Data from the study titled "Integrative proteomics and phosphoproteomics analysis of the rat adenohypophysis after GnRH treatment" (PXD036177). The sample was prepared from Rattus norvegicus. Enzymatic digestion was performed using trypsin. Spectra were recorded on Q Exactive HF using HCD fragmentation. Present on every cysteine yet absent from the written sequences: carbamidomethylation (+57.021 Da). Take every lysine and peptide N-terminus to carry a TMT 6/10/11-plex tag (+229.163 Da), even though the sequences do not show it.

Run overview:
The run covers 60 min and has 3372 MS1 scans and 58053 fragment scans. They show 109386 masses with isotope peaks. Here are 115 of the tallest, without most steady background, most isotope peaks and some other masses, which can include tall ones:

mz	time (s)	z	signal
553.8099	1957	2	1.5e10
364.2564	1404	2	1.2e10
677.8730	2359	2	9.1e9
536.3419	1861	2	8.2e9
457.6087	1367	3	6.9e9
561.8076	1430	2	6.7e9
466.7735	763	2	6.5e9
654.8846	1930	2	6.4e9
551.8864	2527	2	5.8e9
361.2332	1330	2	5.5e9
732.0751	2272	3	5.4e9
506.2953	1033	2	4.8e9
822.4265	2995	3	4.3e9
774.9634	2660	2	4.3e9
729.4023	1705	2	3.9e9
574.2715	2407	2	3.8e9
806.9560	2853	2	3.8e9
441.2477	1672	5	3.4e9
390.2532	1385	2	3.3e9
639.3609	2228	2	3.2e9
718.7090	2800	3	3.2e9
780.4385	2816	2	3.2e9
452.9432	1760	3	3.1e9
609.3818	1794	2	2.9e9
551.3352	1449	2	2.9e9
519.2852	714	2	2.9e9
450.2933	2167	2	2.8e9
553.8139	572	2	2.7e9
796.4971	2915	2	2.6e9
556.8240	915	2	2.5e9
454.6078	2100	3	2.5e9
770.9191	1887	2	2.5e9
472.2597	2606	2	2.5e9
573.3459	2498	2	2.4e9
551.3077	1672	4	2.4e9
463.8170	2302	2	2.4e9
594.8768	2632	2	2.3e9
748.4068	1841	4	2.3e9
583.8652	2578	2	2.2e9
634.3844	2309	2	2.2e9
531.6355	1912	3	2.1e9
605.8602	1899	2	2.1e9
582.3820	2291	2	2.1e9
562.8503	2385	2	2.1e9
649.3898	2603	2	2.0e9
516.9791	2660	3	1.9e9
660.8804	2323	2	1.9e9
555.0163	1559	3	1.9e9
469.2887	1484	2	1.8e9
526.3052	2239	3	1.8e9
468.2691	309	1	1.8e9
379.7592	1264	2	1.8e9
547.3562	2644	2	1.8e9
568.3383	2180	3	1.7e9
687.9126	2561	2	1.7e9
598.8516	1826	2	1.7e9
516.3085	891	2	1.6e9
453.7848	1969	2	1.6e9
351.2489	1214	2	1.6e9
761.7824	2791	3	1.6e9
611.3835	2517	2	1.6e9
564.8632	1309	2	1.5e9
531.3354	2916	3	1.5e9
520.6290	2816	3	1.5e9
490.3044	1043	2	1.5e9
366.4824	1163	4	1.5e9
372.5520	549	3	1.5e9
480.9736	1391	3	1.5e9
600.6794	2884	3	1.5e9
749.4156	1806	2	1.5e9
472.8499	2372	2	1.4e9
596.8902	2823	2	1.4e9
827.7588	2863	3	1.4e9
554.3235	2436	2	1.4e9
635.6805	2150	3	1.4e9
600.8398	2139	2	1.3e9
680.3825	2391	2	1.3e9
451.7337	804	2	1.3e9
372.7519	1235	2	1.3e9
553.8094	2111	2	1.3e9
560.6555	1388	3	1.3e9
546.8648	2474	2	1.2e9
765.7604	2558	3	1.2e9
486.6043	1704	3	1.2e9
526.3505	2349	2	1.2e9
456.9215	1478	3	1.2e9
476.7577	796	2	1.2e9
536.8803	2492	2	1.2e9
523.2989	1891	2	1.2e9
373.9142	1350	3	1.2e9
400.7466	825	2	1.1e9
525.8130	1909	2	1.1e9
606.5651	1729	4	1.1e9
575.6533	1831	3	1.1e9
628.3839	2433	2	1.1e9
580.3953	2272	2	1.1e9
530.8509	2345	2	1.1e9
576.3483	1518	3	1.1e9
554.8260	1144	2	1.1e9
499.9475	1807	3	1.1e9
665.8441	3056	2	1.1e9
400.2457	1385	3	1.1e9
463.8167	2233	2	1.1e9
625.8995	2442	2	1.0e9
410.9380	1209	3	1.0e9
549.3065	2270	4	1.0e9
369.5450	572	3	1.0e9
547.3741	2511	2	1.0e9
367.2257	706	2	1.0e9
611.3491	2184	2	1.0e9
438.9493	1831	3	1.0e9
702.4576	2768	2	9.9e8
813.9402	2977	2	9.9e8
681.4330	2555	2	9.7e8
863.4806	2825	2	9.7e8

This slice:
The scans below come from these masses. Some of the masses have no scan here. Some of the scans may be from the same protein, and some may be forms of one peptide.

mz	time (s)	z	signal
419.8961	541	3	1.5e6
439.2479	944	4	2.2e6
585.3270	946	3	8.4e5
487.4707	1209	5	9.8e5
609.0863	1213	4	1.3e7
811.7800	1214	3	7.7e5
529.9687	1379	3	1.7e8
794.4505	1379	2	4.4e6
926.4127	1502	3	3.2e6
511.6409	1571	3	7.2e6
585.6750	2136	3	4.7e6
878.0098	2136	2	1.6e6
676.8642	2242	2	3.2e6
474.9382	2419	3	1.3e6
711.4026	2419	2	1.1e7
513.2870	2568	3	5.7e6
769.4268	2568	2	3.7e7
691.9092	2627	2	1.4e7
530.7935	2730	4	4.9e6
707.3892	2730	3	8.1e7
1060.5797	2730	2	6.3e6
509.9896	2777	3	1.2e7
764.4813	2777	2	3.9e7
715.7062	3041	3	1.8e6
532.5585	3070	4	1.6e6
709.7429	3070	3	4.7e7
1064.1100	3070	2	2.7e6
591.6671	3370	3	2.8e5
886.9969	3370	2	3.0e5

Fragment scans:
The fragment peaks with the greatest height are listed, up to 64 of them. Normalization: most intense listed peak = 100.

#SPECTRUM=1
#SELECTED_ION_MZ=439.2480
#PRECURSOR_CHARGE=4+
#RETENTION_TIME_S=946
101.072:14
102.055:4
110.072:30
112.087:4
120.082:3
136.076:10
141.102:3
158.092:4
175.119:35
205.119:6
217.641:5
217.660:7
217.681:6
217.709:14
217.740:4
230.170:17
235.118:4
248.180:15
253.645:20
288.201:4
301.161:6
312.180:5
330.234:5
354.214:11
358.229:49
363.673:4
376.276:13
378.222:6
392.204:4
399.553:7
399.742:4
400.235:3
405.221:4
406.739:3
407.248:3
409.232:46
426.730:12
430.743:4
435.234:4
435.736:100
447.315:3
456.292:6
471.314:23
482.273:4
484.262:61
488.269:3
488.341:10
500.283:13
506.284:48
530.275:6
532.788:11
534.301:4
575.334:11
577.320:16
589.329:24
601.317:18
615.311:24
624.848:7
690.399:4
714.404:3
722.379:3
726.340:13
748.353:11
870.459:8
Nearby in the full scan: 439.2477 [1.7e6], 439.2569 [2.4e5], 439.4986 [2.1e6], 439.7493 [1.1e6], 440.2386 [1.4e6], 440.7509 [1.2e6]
Ranked matches: {"GRPSQDPPLAPPHR": "99%"}
From: Round spermatid basic protein 1 (Rsbn1, D4A1U7)
Fragment ions: {"imm Q": 101.072, "imm H": 110.072, "imm R-17": 112.087, "y1-17": 158.092, "y1": 175.119, "y3^2": 205.119, "whole tag": 230.170, "PH internal": 235.118, "y4^2": 253.645, "y2": 312.180, "b5^2": 378.222, "y3-17": 392.204, "y3": 409.232, "b6-18^2": 426.730, "b6^2": 435.736, "b7^2": 484.262, "y4-18": 488.269, "y4": 506.284, "b8^2": 532.788, "y5": 577.320, "b9^2": 589.329, "b10^2": 624.848, "y6": 690.399, "b6": 870.459}

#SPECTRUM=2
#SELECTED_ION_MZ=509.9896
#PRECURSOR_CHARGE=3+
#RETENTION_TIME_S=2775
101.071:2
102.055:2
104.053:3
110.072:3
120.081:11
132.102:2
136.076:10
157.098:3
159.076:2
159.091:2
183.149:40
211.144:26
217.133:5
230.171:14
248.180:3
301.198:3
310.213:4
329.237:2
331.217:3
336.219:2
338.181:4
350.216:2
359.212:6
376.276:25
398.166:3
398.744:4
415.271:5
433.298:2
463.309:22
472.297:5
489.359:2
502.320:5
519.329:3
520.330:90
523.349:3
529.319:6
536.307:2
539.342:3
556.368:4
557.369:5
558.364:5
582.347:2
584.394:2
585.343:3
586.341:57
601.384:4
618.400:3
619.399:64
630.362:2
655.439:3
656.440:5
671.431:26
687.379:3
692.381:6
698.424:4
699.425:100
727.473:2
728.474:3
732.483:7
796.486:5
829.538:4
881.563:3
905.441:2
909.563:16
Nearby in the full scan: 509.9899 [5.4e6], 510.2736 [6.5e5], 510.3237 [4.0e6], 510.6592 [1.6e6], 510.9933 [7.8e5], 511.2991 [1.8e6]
Ranked matches: {"ELGGIPIVGSK": "99%"}
From: Armadillo repeat-containing protein 10 (Armc10, B1WBW4)
Fragment ions: {"imm E": 102.055, "VG internal": 157.098, "IP-28 internal": 183.149, "IP internal": 211.144, "whole tag": 230.171, "y4-18^2": 301.198, "PIV internal": 310.213, "a1": 331.217, "b1": 359.212, "y1": 376.276, "y6^2": 415.271, "y2": 463.309, "b2": 472.297, "y3-18": 502.320, "y3": 520.330, "b3": 529.319, "b4": 586.341, "y4-18": 601.384, "y4": 619.399, "a5": 671.431, "b5": 699.425, "y5": 732.483, "y6": 829.538, "a7": 881.563, "b7": 909.563}

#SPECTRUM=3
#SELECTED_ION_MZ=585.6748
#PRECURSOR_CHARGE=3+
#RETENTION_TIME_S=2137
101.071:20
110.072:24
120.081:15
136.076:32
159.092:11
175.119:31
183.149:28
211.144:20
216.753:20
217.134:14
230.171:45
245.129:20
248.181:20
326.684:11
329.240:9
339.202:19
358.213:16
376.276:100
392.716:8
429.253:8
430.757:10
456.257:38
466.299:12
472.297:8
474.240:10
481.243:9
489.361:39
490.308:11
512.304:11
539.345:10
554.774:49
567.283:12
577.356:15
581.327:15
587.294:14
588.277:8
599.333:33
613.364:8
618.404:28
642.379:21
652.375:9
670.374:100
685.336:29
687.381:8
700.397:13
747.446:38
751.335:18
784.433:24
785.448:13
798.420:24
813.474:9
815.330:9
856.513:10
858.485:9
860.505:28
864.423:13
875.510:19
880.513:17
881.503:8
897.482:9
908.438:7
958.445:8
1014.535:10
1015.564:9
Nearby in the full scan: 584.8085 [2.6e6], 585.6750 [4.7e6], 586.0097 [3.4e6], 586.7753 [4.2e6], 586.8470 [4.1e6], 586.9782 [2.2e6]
Ranked matches: {"GPGASAPLQEELK": "99%"}
From: Microtubule crosslinking factor 1 (Mtcl1, A0A8I6AVZ7)
Fragment ions: {"imm Q": 101.071, "whole tag": 230.171, "PLQ internal": 339.202, "y1": 376.276, "y5-18^2": 429.253, "PGASAP internal": 481.243, "y2": 489.361, "b4": 512.304, "b5-18": 581.327, "b5": 599.333, "y3": 618.404, "a6": 642.379, "b6": 670.374, "y4": 747.446, "y5-17": 858.485, "y5": 875.510, "b8": 880.513}

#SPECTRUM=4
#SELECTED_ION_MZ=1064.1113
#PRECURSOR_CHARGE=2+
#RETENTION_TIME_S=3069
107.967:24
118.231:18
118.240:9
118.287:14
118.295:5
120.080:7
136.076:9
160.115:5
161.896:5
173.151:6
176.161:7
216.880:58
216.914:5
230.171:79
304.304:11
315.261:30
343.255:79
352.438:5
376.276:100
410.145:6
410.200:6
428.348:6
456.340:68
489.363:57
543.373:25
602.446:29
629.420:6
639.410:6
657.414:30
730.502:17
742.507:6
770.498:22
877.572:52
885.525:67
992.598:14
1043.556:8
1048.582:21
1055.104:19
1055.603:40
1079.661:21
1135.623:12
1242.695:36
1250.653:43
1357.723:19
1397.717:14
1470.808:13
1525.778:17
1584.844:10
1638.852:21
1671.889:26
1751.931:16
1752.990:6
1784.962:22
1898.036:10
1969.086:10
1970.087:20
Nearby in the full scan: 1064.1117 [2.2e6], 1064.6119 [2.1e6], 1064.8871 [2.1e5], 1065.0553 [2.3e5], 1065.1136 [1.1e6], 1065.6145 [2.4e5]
Ranked matches: {"IISNLDYSDFQIIK": "99%"}
From: acylphosphatase (Acyp1, A0A0G2K899)
Fragment ions: {"imm F": 120.080, "imm Y": 136.076, "whole tag": 230.171, "a1": 315.261, "b1": 343.255, "y1": 376.276, "a2": 428.348, "b2": 456.340, "y2": 489.363, "b3": 543.373, "y3": 602.446, "a4": 629.420, "b4-18": 639.410, "b4": 657.414, "y4": 730.502, "a5": 742.507, "b5": 770.498, "y5": 877.572, "b6": 885.525, "y6": 992.598, "b7": 1048.582, "parent-18^2": 1055.104, "parent-17^2": 1055.603, "b8": 1135.623, "y8": 1242.695, "b9": 1250.653, "y9": 1357.723, "b10": 1397.717, "y10": 1470.808, "b11": 1525.778, "y11": 1584.844, "b12": 1638.852, "y12": 1671.889, "b13": 1751.931, "y13": 1784.962}

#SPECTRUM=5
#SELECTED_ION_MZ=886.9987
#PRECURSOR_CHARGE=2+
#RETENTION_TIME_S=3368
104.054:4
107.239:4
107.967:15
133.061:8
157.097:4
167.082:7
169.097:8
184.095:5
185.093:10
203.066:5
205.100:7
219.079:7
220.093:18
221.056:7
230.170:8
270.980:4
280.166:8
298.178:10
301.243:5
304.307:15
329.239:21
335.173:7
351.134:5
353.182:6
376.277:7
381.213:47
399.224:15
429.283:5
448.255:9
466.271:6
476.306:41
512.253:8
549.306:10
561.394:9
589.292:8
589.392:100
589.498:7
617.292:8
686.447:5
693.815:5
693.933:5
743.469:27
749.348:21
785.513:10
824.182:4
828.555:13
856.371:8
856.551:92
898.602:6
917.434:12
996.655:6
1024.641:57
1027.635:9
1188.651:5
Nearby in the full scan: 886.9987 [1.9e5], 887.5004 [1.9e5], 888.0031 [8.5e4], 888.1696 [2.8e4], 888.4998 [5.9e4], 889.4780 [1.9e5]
Ranked matches: {"VFIPGLPAPSLTMSN": "99%"}
From: Anaphase-promoting complex subunit 1 (Anapc1, A6HQ36)
Fragment ions: {"imm M": 104.054, "y1": 133.061, "PS-28 internal": 157.097, "PS-18 internal": 167.082, "PA internal": 169.097, "PS internal": 185.093, "y2-17": 203.066, "MS internal": 219.079, "y2": 220.093, "whole tag": 230.170, "PSL-18 internal": 280.166, "PSL internal": 298.178, "a1": 301.243, "b1": 329.239, "y3": 351.134, "PAPS internal": 353.182, "PSLT internal": 399.224, "b2": 476.306, "a3": 561.394, "b3": 589.392, "b4": 686.447, "b5": 743.469, "y7": 749.348, "a6": 828.555, "b6": 856.551, "y9": 917.434, "b8": 1024.641}

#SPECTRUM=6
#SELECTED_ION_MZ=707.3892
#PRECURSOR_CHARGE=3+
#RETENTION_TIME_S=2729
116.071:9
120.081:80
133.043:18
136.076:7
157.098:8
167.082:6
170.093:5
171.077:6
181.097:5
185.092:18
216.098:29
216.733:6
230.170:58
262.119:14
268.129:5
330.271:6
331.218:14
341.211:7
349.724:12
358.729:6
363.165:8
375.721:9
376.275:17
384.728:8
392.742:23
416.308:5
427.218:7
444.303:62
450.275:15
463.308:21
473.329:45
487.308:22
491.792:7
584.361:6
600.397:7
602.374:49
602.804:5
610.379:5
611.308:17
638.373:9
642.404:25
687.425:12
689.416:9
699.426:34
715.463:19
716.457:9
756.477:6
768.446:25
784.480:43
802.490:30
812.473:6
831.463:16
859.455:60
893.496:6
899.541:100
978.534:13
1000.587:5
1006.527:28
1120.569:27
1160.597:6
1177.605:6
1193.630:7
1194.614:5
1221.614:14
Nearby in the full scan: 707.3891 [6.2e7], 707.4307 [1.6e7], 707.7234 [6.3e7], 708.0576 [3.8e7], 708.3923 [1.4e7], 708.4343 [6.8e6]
Ranked matches: {"TLPTGCFNTPSIEKP": "99%"}
From: Laminin subunit gamma-1 (Lamc1, F1MAA7)
Fragment ions: {"y1": 116.071, "imm F": 120.081, "imm C(cam)": 133.043, "PS-28 internal": 157.098, "PS-18 internal": 167.082, "PS internal": 185.092, "NT internal": 216.098, "whole tag": 230.170, "FN internal": 262.119, "b1": 331.218, "FNT internal": 363.165, "y5-18^2": 392.742, "a2": 416.308, "PSIE internal": 427.218, "b2": 444.303, "y6^2": 450.275, "y2": 473.329, "EK internal": 487.308, "y7-18^2": 491.792, "y3-18": 584.361, "IEK internal": 600.397, "y3": 602.374, "b4": 642.404, "SIEK internal": 687.425, "b5": 699.426, "y4": 715.463, "y5-18": 784.480, "y5": 802.490, "a6": 831.463, "b6": 859.455, "y6": 899.541, "a7": 978.534, "y7": 1000.587, "b7": 1006.527, "b8": 1120.569, "a9": 1193.630, "b9": 1221.614}

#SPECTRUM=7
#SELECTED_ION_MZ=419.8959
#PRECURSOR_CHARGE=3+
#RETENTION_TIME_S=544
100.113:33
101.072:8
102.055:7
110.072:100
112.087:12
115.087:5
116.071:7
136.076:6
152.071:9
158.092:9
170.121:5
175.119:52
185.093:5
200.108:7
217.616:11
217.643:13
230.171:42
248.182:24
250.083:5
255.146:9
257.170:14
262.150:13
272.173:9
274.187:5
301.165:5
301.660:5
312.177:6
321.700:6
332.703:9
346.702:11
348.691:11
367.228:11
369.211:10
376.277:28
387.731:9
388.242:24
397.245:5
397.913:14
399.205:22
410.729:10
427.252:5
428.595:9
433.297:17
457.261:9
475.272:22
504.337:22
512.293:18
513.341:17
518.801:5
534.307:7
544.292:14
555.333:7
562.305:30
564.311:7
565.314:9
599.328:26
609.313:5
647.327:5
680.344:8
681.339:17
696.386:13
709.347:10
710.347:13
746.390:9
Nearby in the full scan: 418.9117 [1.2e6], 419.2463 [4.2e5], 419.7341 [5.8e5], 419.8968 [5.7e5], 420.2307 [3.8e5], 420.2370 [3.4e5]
Ranked matches: {"SASSPSLHSR": "99%"}
From: Anaphase-promoting complex subunit 1 (Anapc1, A6HQ36)
Fragment ions: {"imm H": 110.072, "imm R-17": 112.087, "y1-17": 158.092, "y1": 175.119, "SP internal": 185.093, "y3^2": 200.108, "whole tag": 230.171, "y2": 262.150, "y6^2": 348.691, "b2": 388.242, "y3": 399.205, "b3-18": 457.261, "b3": 475.272, "y4": 512.293, "a4": 534.307, "b4-18": 544.292, "b4": 562.305, "y5": 599.328, "y6": 696.386, "b6": 746.390}

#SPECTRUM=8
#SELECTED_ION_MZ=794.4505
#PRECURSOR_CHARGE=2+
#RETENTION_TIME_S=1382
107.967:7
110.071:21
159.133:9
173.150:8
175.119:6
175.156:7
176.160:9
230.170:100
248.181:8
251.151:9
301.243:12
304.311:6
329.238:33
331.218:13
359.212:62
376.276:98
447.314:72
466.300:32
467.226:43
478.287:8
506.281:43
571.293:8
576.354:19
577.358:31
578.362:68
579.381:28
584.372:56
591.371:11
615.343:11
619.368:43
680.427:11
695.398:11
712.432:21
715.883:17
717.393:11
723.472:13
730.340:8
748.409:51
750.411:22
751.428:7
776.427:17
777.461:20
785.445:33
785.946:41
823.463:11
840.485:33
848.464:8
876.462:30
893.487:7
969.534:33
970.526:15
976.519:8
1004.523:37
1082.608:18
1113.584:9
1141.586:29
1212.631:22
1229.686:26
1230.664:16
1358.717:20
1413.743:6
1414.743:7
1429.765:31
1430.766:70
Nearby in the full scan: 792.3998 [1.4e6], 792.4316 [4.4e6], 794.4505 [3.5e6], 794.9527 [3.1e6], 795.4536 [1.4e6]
Ranked matches: {"EFIEQQHAK": "99%"}
From: NADH dehydrogenase [ubiquinone] 1 beta subcomplex subunit 10 (Ndufb10, A6HCX0)
Fragment ions: {"imm H": 110.071, "whole tag": 230.170, "a1": 331.218, "b1": 359.212, "y1": 376.276, "y2": 447.314, "a2": 478.287, "b2": 506.281, "b7^2": 571.293, "y3": 584.372, "a3": 591.371, "y8^2": 615.343, "b3": 619.368, "y4-17": 695.398, "y4": 712.432, "b4": 748.409, "parent-18^2": 785.445, "parent-17^2": 785.946, "y5-17": 823.463, "y5": 840.485, "b5": 876.462, "y6": 969.534, "b6": 1004.523, "y7": 1082.608, "a7": 1113.584, "b7": 1141.586, "b8": 1212.631, "y8": 1229.686}

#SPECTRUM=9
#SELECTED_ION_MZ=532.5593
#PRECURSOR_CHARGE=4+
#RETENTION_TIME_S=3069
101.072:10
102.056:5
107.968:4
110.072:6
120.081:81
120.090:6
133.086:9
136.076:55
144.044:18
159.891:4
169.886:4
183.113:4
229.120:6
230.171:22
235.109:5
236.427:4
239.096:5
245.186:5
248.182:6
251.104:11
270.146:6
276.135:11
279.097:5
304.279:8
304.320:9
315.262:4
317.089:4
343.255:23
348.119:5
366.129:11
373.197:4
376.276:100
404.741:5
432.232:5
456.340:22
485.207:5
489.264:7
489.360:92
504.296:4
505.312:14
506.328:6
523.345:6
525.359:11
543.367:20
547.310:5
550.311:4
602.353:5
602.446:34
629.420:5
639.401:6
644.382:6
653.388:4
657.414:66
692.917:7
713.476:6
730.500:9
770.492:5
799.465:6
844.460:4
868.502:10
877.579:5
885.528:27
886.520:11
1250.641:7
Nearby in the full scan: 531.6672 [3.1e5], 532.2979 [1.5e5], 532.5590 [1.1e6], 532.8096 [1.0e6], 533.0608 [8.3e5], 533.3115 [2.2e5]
Same neutral mass as scan 4, in a different charge state and at about the same time. Shared peaks include scan 4's b5, b6, b9, y1, y2, y3, y4 and y5.
Ranked matches: {"IISNLDYSDFQIIK": "99%"}
From: acylphosphatase (Acyp1, A0A0G2K899)
Fragment ions: {"imm Q": 101.072, "imm F": 120.081, "imm Y": 136.076, "LD internal": 229.120, "whole tag": 230.171, "y2^2": 245.186, "YS internal": 251.104, "FQ internal": 276.135, "DY internal": 279.097, "a1": 315.262, "b1": 343.255, "DYS-18 internal": 348.119, "DYS internal": 366.129, "y1": 376.276, "b2": 456.340, "y2": 489.360, "b3-18": 525.359, "b3": 543.367, "y3": 602.446, "a4": 629.420, "b4-18": 639.401, "b4": 657.414, "y4-17": 713.476, "y4": 730.500, "b5": 770.492, "b6-17": 868.502, "y5": 877.579, "b6": 885.528, "b9": 1250.641}

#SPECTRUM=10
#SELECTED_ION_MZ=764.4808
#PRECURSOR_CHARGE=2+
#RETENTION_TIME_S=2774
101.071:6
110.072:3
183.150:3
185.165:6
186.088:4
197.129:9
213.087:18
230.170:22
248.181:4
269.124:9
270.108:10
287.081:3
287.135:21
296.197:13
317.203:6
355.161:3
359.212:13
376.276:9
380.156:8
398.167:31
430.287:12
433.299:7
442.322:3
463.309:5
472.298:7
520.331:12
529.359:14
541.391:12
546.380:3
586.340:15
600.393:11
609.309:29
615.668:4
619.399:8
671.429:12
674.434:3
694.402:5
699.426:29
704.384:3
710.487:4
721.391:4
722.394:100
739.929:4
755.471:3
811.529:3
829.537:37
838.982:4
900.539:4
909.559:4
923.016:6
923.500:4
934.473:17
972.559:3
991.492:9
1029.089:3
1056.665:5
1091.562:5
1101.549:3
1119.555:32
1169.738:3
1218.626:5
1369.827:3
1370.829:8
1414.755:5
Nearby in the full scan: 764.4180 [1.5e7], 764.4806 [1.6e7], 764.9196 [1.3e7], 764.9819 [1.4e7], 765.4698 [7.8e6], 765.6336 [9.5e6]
The same neutral mass as scan 2, in a different charge state and at about the same time. Shared peaks include that scan's b4, b5, b7, y1, y2, y3, y4 and y6.
Ranked matches: {"ELGGIPIVGSK": "99%"}
From: Armadillo repeat-containing protein 10 (Armc10, B1WBW4)
Fragment ions: {"whole tag": 230.170, "b1": 359.212, "y1": 376.276, "y2": 463.309, "b2": 472.298, "y3": 520.331, "b4": 586.340, "y4": 619.399, "a5": 671.429, "b5": 699.426, "parent-18^2": 755.471, "y6-18": 811.529, "y6": 829.537, "b7": 909.559, "y9": 1056.665, "y10": 1169.738}

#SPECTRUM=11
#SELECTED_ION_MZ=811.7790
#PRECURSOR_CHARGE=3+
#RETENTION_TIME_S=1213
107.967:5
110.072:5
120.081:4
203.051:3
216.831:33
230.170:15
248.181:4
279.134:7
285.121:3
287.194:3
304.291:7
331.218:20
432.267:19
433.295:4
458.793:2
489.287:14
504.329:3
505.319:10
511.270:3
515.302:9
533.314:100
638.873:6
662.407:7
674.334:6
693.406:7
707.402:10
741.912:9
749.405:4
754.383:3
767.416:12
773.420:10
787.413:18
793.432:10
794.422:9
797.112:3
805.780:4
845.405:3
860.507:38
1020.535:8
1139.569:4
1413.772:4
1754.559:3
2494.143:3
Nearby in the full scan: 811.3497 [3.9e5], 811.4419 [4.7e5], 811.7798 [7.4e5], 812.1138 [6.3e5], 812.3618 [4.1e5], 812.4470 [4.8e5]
Ranked matches: {"TKEVVCTHCPTGTAGK": "99%"}
From: Laminin subunit gamma-1 (Lamc1, F1MAA7)
Fragment ions: {"imm H": 110.072, "whole tag": 230.170, "b1": 331.218, "y2": 433.295, "b4^2": 458.793, "y3": 504.329, "b7^2": 638.873, "y5": 662.407, "b8^2": 707.402, "b9^2": 787.413, "parent-18^3": 805.780, "y7": 860.507, "y8": 1020.535, "y9-18": 1139.569, "b8": 1413.772}

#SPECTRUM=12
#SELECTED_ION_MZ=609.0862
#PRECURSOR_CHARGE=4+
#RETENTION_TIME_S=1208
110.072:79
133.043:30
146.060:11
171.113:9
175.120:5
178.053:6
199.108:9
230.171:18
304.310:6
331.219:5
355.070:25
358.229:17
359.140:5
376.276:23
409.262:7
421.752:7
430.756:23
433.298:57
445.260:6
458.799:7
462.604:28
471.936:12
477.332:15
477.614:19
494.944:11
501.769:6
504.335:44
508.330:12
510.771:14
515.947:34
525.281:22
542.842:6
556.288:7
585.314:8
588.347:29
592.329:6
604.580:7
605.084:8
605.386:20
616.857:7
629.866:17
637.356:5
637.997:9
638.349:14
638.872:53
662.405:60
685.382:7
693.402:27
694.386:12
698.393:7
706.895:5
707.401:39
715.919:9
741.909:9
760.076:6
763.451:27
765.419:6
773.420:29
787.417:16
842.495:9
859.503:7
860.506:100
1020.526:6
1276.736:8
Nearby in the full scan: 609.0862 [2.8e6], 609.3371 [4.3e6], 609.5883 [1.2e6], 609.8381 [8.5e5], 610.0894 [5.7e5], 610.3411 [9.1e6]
The same neutral mass as scan 11, at another charge and at about the same time. Recurring here: that scan's b4^2, b7^2, b8^2, b9^2, y2, y3, y5 and y7.
Ranked matches: {"TKEVVCTHCPTGTAGK": "99%"}
From: Laminin subunit gamma-1 (Lamc1, F1MAA7)
Fragment ions: {"imm H": 110.072, "imm C(cam)": 133.043, "PT-28 internal": 171.113, "PT internal": 199.108, "whole tag": 230.171, "b1": 331.219, "CPT internal": 359.140, "y1": 376.276, "b3^2": 409.262, "y7-18^2": 421.752, "y7^2": 430.756, "y2": 433.298, "b4^2": 458.799, "b8^3": 471.936, "y8-18^2": 501.769, "y3": 504.335, "b5^2": 508.330, "y8^2": 510.771, "b9^3": 525.281, "b6^2": 588.347, "parent-18^4": 604.580, "y4": 605.386, "b7-18^2": 629.866, "b7^2": 638.872, "y5": 662.405, "b8-18^2": 698.393, "b8^2": 707.401, "y6": 763.451, "b9^2": 787.417, "y7-18": 842.495, "y7": 860.506, "b7": 1276.736}

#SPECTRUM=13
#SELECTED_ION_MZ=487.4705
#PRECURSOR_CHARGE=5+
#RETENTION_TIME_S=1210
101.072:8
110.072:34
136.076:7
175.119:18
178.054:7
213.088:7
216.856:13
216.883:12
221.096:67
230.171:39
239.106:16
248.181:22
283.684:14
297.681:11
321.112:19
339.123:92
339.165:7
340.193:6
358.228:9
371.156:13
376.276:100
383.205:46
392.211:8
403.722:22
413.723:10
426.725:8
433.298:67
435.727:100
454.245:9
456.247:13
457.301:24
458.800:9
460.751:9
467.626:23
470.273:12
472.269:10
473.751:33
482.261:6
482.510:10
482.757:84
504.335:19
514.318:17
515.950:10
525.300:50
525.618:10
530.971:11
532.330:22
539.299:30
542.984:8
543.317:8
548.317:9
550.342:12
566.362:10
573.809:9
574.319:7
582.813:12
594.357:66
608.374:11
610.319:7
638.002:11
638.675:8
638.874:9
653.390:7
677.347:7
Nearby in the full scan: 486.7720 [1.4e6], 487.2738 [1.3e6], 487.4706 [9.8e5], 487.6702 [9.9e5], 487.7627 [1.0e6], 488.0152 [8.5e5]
The same neutral mass as scan 12, at another charge and at about the same time. Recurring here: scan 12's b4^2, b7^2, y1, y2 and y3.
Ranked matches: {"TKEVVCTHCPTGTAGK": "90%"}
From: Laminin subunit gamma-1 (Lamc1, F1MAA7)
Fragment ions: {"imm H": 110.072, "whole tag": 230.171, "y1": 376.276, "y2": 433.298, "b4^2": 458.800, "y3": 504.335, "b12^3": 610.319, "b7^2": 638.874}

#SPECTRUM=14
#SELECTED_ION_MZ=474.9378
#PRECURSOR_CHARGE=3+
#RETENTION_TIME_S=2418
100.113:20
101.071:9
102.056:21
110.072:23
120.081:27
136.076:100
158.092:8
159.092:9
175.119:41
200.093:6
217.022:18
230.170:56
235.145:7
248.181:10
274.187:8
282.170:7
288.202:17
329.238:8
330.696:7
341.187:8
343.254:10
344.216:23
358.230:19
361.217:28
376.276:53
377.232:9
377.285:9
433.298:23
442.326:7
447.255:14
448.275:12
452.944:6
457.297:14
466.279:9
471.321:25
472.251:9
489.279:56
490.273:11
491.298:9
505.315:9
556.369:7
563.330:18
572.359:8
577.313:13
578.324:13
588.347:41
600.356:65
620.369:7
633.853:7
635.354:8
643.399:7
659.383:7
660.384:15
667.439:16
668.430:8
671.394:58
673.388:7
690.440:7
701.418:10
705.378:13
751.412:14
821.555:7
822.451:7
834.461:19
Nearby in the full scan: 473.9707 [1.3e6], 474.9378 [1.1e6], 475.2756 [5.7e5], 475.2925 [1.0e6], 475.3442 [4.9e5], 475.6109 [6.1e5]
Ranked matches: {"GALEAYVQSVR with an M+1 precursor": "99%"}
From: Conserved oligomeric Golgi complex subunit 5 (rCG_61786, A6HB54)
Fragment ions: {"imm Q": 101.071, "imm E": 102.056, "imm Y": 136.076, "y1-17": 158.092, "y1": 175.119, "whole tag": 230.170, "y2": 274.187, "b2": 358.230, "y3": 361.217, "y4-17": 472.251, "y4": 489.279, "a4": 572.359, "y5": 588.347, "b4": 600.356, "a5": 643.399, "b5": 671.394, "y6": 751.412, "y7": 822.451, "b6": 834.461}

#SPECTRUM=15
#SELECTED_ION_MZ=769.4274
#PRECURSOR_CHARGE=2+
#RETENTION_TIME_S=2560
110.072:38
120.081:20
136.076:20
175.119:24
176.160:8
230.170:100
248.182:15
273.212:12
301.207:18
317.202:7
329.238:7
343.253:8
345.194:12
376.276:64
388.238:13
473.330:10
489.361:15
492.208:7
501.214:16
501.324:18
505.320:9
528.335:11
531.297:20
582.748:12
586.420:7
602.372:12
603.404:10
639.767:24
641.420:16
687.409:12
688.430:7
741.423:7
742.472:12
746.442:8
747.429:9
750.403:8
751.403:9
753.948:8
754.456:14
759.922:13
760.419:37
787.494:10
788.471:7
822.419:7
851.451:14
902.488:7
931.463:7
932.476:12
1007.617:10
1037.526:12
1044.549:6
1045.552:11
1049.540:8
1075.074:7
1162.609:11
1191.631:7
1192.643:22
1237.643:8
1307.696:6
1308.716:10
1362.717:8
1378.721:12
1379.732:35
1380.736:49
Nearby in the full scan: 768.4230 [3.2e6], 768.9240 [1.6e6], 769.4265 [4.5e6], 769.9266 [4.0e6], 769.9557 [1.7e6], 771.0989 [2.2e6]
Ranked matches: {"ASLWTNMEK": "99%"}
From: Conserved oligomeric Golgi complex subunit 5 (rCG_61786, A6HB54)
Fragment ions: {"whole tag": 230.170, "a1": 273.212, "b1": 301.207, "y1": 376.276, "b2": 388.238, "a3": 473.330, "b3": 501.324, "y2": 505.320, "b4": 687.409, "y4": 750.403, "parent-18^2": 760.419, "y5": 851.451, "b6": 902.488, "y6": 1037.526, "y8": 1237.643}

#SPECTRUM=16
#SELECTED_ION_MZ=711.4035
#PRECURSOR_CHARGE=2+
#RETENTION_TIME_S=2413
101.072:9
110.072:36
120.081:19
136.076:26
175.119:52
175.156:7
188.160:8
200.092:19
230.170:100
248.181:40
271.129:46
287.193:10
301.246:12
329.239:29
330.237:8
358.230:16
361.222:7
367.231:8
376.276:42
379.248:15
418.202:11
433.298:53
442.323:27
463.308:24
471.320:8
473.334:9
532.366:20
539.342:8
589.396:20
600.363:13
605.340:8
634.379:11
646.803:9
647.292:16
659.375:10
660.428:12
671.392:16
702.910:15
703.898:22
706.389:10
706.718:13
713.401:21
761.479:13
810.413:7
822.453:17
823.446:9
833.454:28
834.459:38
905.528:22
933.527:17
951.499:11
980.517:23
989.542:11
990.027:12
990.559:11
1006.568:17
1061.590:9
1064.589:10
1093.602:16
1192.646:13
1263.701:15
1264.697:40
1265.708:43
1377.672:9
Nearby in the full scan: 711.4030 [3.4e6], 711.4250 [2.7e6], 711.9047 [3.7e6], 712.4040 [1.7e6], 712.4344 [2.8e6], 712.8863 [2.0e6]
Ranked matches: {"GALEAYVQSVR": "99%"}
From: Conserved oligomeric Golgi complex subunit 5 (rCG_61786, A6HB54)
Fragment ions: {"imm Q": 101.072, "imm Y": 136.076, "y1": 175.119, "whole tag": 230.170, "b1": 287.193, "a2": 330.237, "b2": 358.230, "y3": 361.222, "b3": 471.320, "b4": 600.363, "b5": 671.392, "y7": 822.453, "b6": 834.459, "b7": 933.527, "y8": 951.499, "b8": 1061.590, "y9": 1064.589}

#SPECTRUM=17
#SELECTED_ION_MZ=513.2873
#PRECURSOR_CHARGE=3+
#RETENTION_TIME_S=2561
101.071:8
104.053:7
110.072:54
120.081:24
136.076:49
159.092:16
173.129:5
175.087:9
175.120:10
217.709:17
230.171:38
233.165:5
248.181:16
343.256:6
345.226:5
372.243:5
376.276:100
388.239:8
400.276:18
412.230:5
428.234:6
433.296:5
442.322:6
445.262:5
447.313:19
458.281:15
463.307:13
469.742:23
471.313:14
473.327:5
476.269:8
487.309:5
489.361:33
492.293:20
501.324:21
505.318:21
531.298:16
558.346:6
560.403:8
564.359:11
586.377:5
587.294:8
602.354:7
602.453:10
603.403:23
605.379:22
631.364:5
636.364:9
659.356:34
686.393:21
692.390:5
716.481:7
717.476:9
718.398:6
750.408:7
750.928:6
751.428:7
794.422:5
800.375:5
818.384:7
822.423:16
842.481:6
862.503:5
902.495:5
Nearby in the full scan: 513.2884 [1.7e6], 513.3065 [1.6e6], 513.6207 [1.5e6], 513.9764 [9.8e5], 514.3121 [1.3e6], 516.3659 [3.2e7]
Same neutral mass as scan 15, in a different charge state and at about the same time. Recurring here: scan 15's b2, b3, b6, y1, y2 and y4.
Ranked matches: {"ASLWTNMEK": "99%"}
From: Conserved oligomeric Golgi complex subunit 5 (rCG_61786, A6HB54)
Fragment ions: {"imm M": 104.053, "imm W": 159.092, "whole tag": 230.171, "y1": 376.276, "b2": 388.239, "a3": 473.327, "y2-18": 487.309, "b3": 501.324, "y2": 505.318, "y3": 636.364, "y4": 750.408, "b6": 902.495}
Further peaks fit a co-eluting peptide: DNQSGSLLFIGR (3+, m/z 512.62): y1 175.120, y3 345.226, y4 492.293, y5 605.379, b6 818.384

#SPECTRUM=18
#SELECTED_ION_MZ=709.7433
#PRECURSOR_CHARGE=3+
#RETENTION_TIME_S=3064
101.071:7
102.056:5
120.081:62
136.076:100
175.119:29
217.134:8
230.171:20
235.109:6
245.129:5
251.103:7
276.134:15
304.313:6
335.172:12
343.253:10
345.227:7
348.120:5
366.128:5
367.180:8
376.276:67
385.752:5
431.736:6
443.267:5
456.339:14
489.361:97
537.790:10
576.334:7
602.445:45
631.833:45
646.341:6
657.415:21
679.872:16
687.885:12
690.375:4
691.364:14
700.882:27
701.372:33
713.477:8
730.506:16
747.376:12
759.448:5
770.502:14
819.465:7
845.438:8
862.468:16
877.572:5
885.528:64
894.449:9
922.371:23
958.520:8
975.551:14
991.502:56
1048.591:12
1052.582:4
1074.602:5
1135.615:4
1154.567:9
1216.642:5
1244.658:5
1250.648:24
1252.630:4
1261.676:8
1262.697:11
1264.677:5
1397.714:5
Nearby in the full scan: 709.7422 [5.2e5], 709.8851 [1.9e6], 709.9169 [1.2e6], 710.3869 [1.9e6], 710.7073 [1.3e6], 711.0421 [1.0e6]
The same neutral mass as scan 9, in a different charge state and at about the same time. Recurring here: that scan's b5, b6, b9, y1, y2, y3, y4 and y5.
Ranked matches: {"IISNLDYSDFQIIK": "99%"}
From: acylphosphatase (Acyp1, A0A0G2K899)
Fragment ions: {"imm Q": 101.071, "imm F": 120.081, "imm Y": 136.076, "whole tag": 230.171, "YS internal": 251.103, "FQ internal": 276.134, "b1": 343.253, "DYS-18 internal": 348.120, "DYS internal": 366.128, "y1": 376.276, "b2": 456.339, "y2": 489.361, "y3": 602.445, "b4": 657.415, "y4-17": 713.477, "y4": 730.506, "b5": 770.502, "y5": 877.572, "b6": 885.528, "b7": 1048.591, "b8": 1135.615, "b9": 1250.648, "b10": 1397.714}

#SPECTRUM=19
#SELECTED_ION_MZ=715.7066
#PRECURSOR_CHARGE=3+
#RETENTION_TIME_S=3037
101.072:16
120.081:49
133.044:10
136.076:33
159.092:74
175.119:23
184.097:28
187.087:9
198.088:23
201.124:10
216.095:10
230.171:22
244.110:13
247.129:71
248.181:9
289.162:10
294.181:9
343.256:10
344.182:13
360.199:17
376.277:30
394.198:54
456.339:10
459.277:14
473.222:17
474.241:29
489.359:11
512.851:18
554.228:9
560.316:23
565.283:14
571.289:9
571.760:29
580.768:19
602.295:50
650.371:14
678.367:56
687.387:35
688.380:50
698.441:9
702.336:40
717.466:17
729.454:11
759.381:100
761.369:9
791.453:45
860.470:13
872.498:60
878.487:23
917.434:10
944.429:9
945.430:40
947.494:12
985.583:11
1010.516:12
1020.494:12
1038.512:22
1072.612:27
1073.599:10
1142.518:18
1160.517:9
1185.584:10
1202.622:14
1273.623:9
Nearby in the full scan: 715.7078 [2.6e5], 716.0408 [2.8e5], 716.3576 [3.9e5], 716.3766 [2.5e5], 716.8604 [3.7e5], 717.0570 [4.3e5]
Ranked matches: {"EDPMGWQSLLAQTVANR": "99%"}
From: Anaphase-promoting complex subunit 1 (Anapc1, A6HQ36)
Fragment ions: {"imm Q": 101.072, "imm W": 159.092, "y1": 175.119, "whole tag": 230.171, "y2": 289.162, "y3": 360.199, "b2": 474.241, "y5": 560.316, "b3": 571.289, "y6": 688.380, "b4": 702.336, "y8": 872.498, "a6": 917.434, "b6": 945.430, "y9": 985.583, "y10": 1072.612, "b8-18": 1142.518, "b8": 1160.517, "b9": 1273.623}

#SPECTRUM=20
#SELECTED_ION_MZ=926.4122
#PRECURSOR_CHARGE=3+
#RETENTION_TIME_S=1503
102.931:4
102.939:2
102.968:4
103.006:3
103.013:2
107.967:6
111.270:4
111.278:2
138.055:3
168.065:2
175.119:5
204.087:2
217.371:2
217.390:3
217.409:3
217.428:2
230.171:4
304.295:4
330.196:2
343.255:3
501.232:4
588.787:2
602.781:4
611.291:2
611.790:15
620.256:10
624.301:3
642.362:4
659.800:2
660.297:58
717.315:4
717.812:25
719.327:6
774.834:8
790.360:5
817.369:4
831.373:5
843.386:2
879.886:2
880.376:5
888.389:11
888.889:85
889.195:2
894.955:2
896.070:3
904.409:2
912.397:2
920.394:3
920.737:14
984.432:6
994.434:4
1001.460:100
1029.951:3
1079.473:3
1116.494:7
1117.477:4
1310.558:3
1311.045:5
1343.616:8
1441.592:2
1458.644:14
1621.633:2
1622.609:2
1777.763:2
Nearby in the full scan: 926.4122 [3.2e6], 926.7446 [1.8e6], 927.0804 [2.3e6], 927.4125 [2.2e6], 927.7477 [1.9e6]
Ranked matches: {"LCRPCQCN(+0.98)DNIDPNAVGNCNR": "99%"}
From: Laminin subunit gamma-1 (Lamc1, F1MAA7)
Fragment ions: {"y1": 175.119, "whole tag": 230.171, "b3^2": 330.196, "b1": 343.255, "y9^2": 501.232, "b7^2": 602.781, "y5": 620.256, "b3-17": 642.362, "b8^2": 660.297, "b9^2": 717.812, "y6": 719.327, "b10^2": 774.834, "y7": 790.360, "b11^2": 831.373, "b12-18^2": 879.886, "b12-17^2": 880.376, "b12^2": 888.889, "y8": 904.409, "parent-17^3": 920.737, "y9-17": 984.432, "b14^2": 994.434, "y9": 1001.460, "b15^2": 1029.951, "y10": 1116.494, "y12": 1343.616, "y13": 1458.644}

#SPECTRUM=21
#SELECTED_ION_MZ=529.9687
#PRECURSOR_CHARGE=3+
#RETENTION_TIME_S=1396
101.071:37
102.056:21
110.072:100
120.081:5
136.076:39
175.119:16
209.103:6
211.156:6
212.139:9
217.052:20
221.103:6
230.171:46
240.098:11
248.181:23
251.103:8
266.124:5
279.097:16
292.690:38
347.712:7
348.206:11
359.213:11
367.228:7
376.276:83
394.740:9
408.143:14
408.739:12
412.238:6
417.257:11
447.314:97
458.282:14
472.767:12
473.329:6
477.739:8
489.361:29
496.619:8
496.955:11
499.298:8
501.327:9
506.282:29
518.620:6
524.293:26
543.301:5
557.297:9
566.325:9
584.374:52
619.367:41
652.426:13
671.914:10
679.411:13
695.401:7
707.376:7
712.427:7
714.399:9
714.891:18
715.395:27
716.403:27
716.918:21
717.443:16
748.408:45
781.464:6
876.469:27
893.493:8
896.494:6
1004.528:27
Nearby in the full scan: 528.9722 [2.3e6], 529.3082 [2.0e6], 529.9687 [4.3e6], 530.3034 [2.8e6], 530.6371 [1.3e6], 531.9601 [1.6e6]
Same neutral mass as scan 8, at another charge and at about the same time. The peaks in common include scan 8's b3, b4, b5, b6, y1, y2, y3 and y4.
Ranked matches: {"EFIEQQHAK": "99%"}
From: NADH dehydrogenase [ubiquinone] 1 beta subcomplex subunit 10 (Ndufb10, A6HCX0)
Fragment ions: {"imm Q": 101.071, "imm E": 102.056, "imm H": 110.072, "imm F": 120.081, "HA internal": 209.103, "whole tag": 230.171, "QH internal": 266.124, "y3^2": 292.690, "y4-17^2": 348.206, "b1": 359.213, "y1": 376.276, "y5-17^2": 412.238, "y2": 447.314, "b2": 506.282, "parent-17^3": 524.293, "y3": 584.374, "b3": 619.367, "y4-17": 695.401, "y4": 712.427, "b4": 748.408, "b5": 876.469, "b6": 1004.528}

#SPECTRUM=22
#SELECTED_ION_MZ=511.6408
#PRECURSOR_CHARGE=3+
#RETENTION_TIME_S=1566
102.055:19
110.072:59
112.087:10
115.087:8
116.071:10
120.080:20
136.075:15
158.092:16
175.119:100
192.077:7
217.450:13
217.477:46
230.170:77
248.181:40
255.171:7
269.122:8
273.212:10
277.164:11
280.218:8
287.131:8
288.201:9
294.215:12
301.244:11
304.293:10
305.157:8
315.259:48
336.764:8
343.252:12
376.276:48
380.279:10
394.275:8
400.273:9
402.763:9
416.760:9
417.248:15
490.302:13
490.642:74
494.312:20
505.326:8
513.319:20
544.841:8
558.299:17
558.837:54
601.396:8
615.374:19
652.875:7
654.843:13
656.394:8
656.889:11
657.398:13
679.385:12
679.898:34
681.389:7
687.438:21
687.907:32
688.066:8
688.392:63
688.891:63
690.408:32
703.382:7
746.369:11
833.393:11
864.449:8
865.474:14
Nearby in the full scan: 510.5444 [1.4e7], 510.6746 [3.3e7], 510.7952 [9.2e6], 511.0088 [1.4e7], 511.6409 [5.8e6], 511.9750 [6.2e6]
Ranked matches: {"KLSAEELER": "99%"}
From: CWC25 spliceosome-associated protein homolog (Cwc25, A0A8I5ZK98)
Fragment ions: {"imm E": 102.055, "imm R-17": 112.087, "y1-17": 158.092, "y1": 175.119, "whole tag": 230.170, "y2-17": 287.131, "b1^2": 294.215, "b3^2": 394.275, "y3": 417.248, "b5^2": 494.312, "b6^2": 558.837, "b7^2": 615.374, "b8^2": 679.898, "y6": 746.369, "y7": 833.393}

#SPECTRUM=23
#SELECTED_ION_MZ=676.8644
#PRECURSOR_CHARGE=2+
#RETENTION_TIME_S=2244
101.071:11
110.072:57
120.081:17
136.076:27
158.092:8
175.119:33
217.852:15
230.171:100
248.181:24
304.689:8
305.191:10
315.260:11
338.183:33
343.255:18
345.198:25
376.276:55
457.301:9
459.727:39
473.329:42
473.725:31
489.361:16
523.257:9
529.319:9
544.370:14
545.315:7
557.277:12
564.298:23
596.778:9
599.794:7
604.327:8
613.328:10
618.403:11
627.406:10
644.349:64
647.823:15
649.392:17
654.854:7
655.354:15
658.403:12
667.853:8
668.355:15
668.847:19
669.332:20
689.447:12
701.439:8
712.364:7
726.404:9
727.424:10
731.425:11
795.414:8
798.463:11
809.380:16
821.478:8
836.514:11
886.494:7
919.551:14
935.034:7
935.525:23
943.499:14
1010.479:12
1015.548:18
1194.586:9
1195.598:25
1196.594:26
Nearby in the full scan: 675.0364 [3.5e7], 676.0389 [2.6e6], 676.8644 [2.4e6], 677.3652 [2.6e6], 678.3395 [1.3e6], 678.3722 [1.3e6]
Ranked matches: {"LNLGMQEYR": "99%"}
From: Round spermatid basic protein 1 (Rsbn1, D4A1U7)
Fragment ions: {"imm Q": 101.071, "imm Y": 136.076, "y1-17": 158.092, "y1": 175.119, "whole tag": 230.171, "a1": 315.260, "y2": 338.183, "b1": 343.255, "b2": 457.301, "b4": 627.406, "parent-18^2": 667.853, "parent-17^2": 668.355, "b6": 886.494, "y8": 1010.479, "b7": 1015.548}

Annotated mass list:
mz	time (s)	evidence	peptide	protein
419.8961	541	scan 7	SASSPSLHSR	Anapc1
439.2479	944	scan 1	GRPSQDPPLAPPHR	Rsbn1
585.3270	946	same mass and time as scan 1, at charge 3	GRPSQDPPLAPPHR	Rsbn1
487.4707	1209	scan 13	TKEVVCTHCPTGTAGK	Lamc1
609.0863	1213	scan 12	TKEVVCTHCPTGTAGK	Lamc1
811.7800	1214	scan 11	TKEVVCTHCPTGTAGK	Lamc1
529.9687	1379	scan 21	EFIEQQHAK	Ndufb10
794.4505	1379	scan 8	EFIEQQHAK	Ndufb10
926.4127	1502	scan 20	LCRPCQCN(+0.98)DNIDPNAVGNCNR	Lamc1
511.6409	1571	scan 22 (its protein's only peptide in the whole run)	KLSAEELER	Cwc25 (rests on one peptide)
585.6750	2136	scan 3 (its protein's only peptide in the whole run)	GPGASAPLQEELK	Mtcl1 (rests on one peptide)
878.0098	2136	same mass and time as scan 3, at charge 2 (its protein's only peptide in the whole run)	GPGASAPLQEELK	Mtcl1 (rests on one peptide)
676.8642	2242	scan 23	LNLGMQEYR	Rsbn1
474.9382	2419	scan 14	GALEAYVQSVR with an M+1 precursor	Conserved oligomeric Golgi complex subunit 5 (A6HB54)
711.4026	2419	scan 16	GALEAYVQSVR	Conserved oligomeric Golgi complex subunit 5 (A6HB54)
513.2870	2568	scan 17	ASLWTNMEK	Conserved oligomeric Golgi complex subunit 5 (A6HB54)
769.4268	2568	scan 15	ASLWTNMEK	Conserved oligomeric Golgi complex subunit 5 (A6HB54)
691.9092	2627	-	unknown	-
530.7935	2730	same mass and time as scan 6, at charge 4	TLPTGCFNTPSIEKP	Lamc1
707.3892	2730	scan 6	TLPTGCFNTPSIEKP	Lamc1
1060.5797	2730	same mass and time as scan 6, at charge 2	TLPTGCFNTPSIEKP	Lamc1
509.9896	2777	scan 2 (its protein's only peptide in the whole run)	ELGGIPIVGSK	Armc10 (rests on one peptide)
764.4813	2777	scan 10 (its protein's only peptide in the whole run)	ELGGIPIVGSK	Armc10 (rests on one peptide)
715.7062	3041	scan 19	EDPMGWQSLLAQTVANR	Anapc1
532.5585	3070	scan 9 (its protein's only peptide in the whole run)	IISNLDYSDFQIIK	Acyp1 (rests on one peptide)
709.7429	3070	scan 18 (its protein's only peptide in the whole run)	IISNLDYSDFQIIK	Acyp1 (rests on one peptide)
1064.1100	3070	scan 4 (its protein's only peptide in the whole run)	IISNLDYSDFQIIK	Acyp1 (rests on one peptide)
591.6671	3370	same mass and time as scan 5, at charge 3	VFIPGLPAPSLTMSN	Anapc1
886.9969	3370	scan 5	VFIPGLPAPSLTMSN	Anapc1

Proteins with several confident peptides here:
- Scans 1 and 23: 2 peptides of Round spermatid basic protein 1 (Rsbn1, D4A1U7). These scans cover residues 100-113 and 320-328 of its 795 residues.
- Scans 5, 7 and 19: 3 peptides of Anaphase-promoting complex subunit 1 (Anapc1, A6HQ36). These scans cover residues 331-340, 509-523 and 1710-1726 of its 1944 residues.
- Scans 6, 11, 12, 13 and 20: 3 peptides of Laminin subunit gamma-1 (Lamc1, F1MAA7). These scans cover residues 785-800, 822-842 and 1593-1607 of its 1607 residues.
- Scans 14, 15, 16 and 17: 2 peptides of Conserved oligomeric Golgi complex subunit 5 (rCG_61786, A6HB54). These scans cover residues 297-305 and 718-728 of its 754 residues.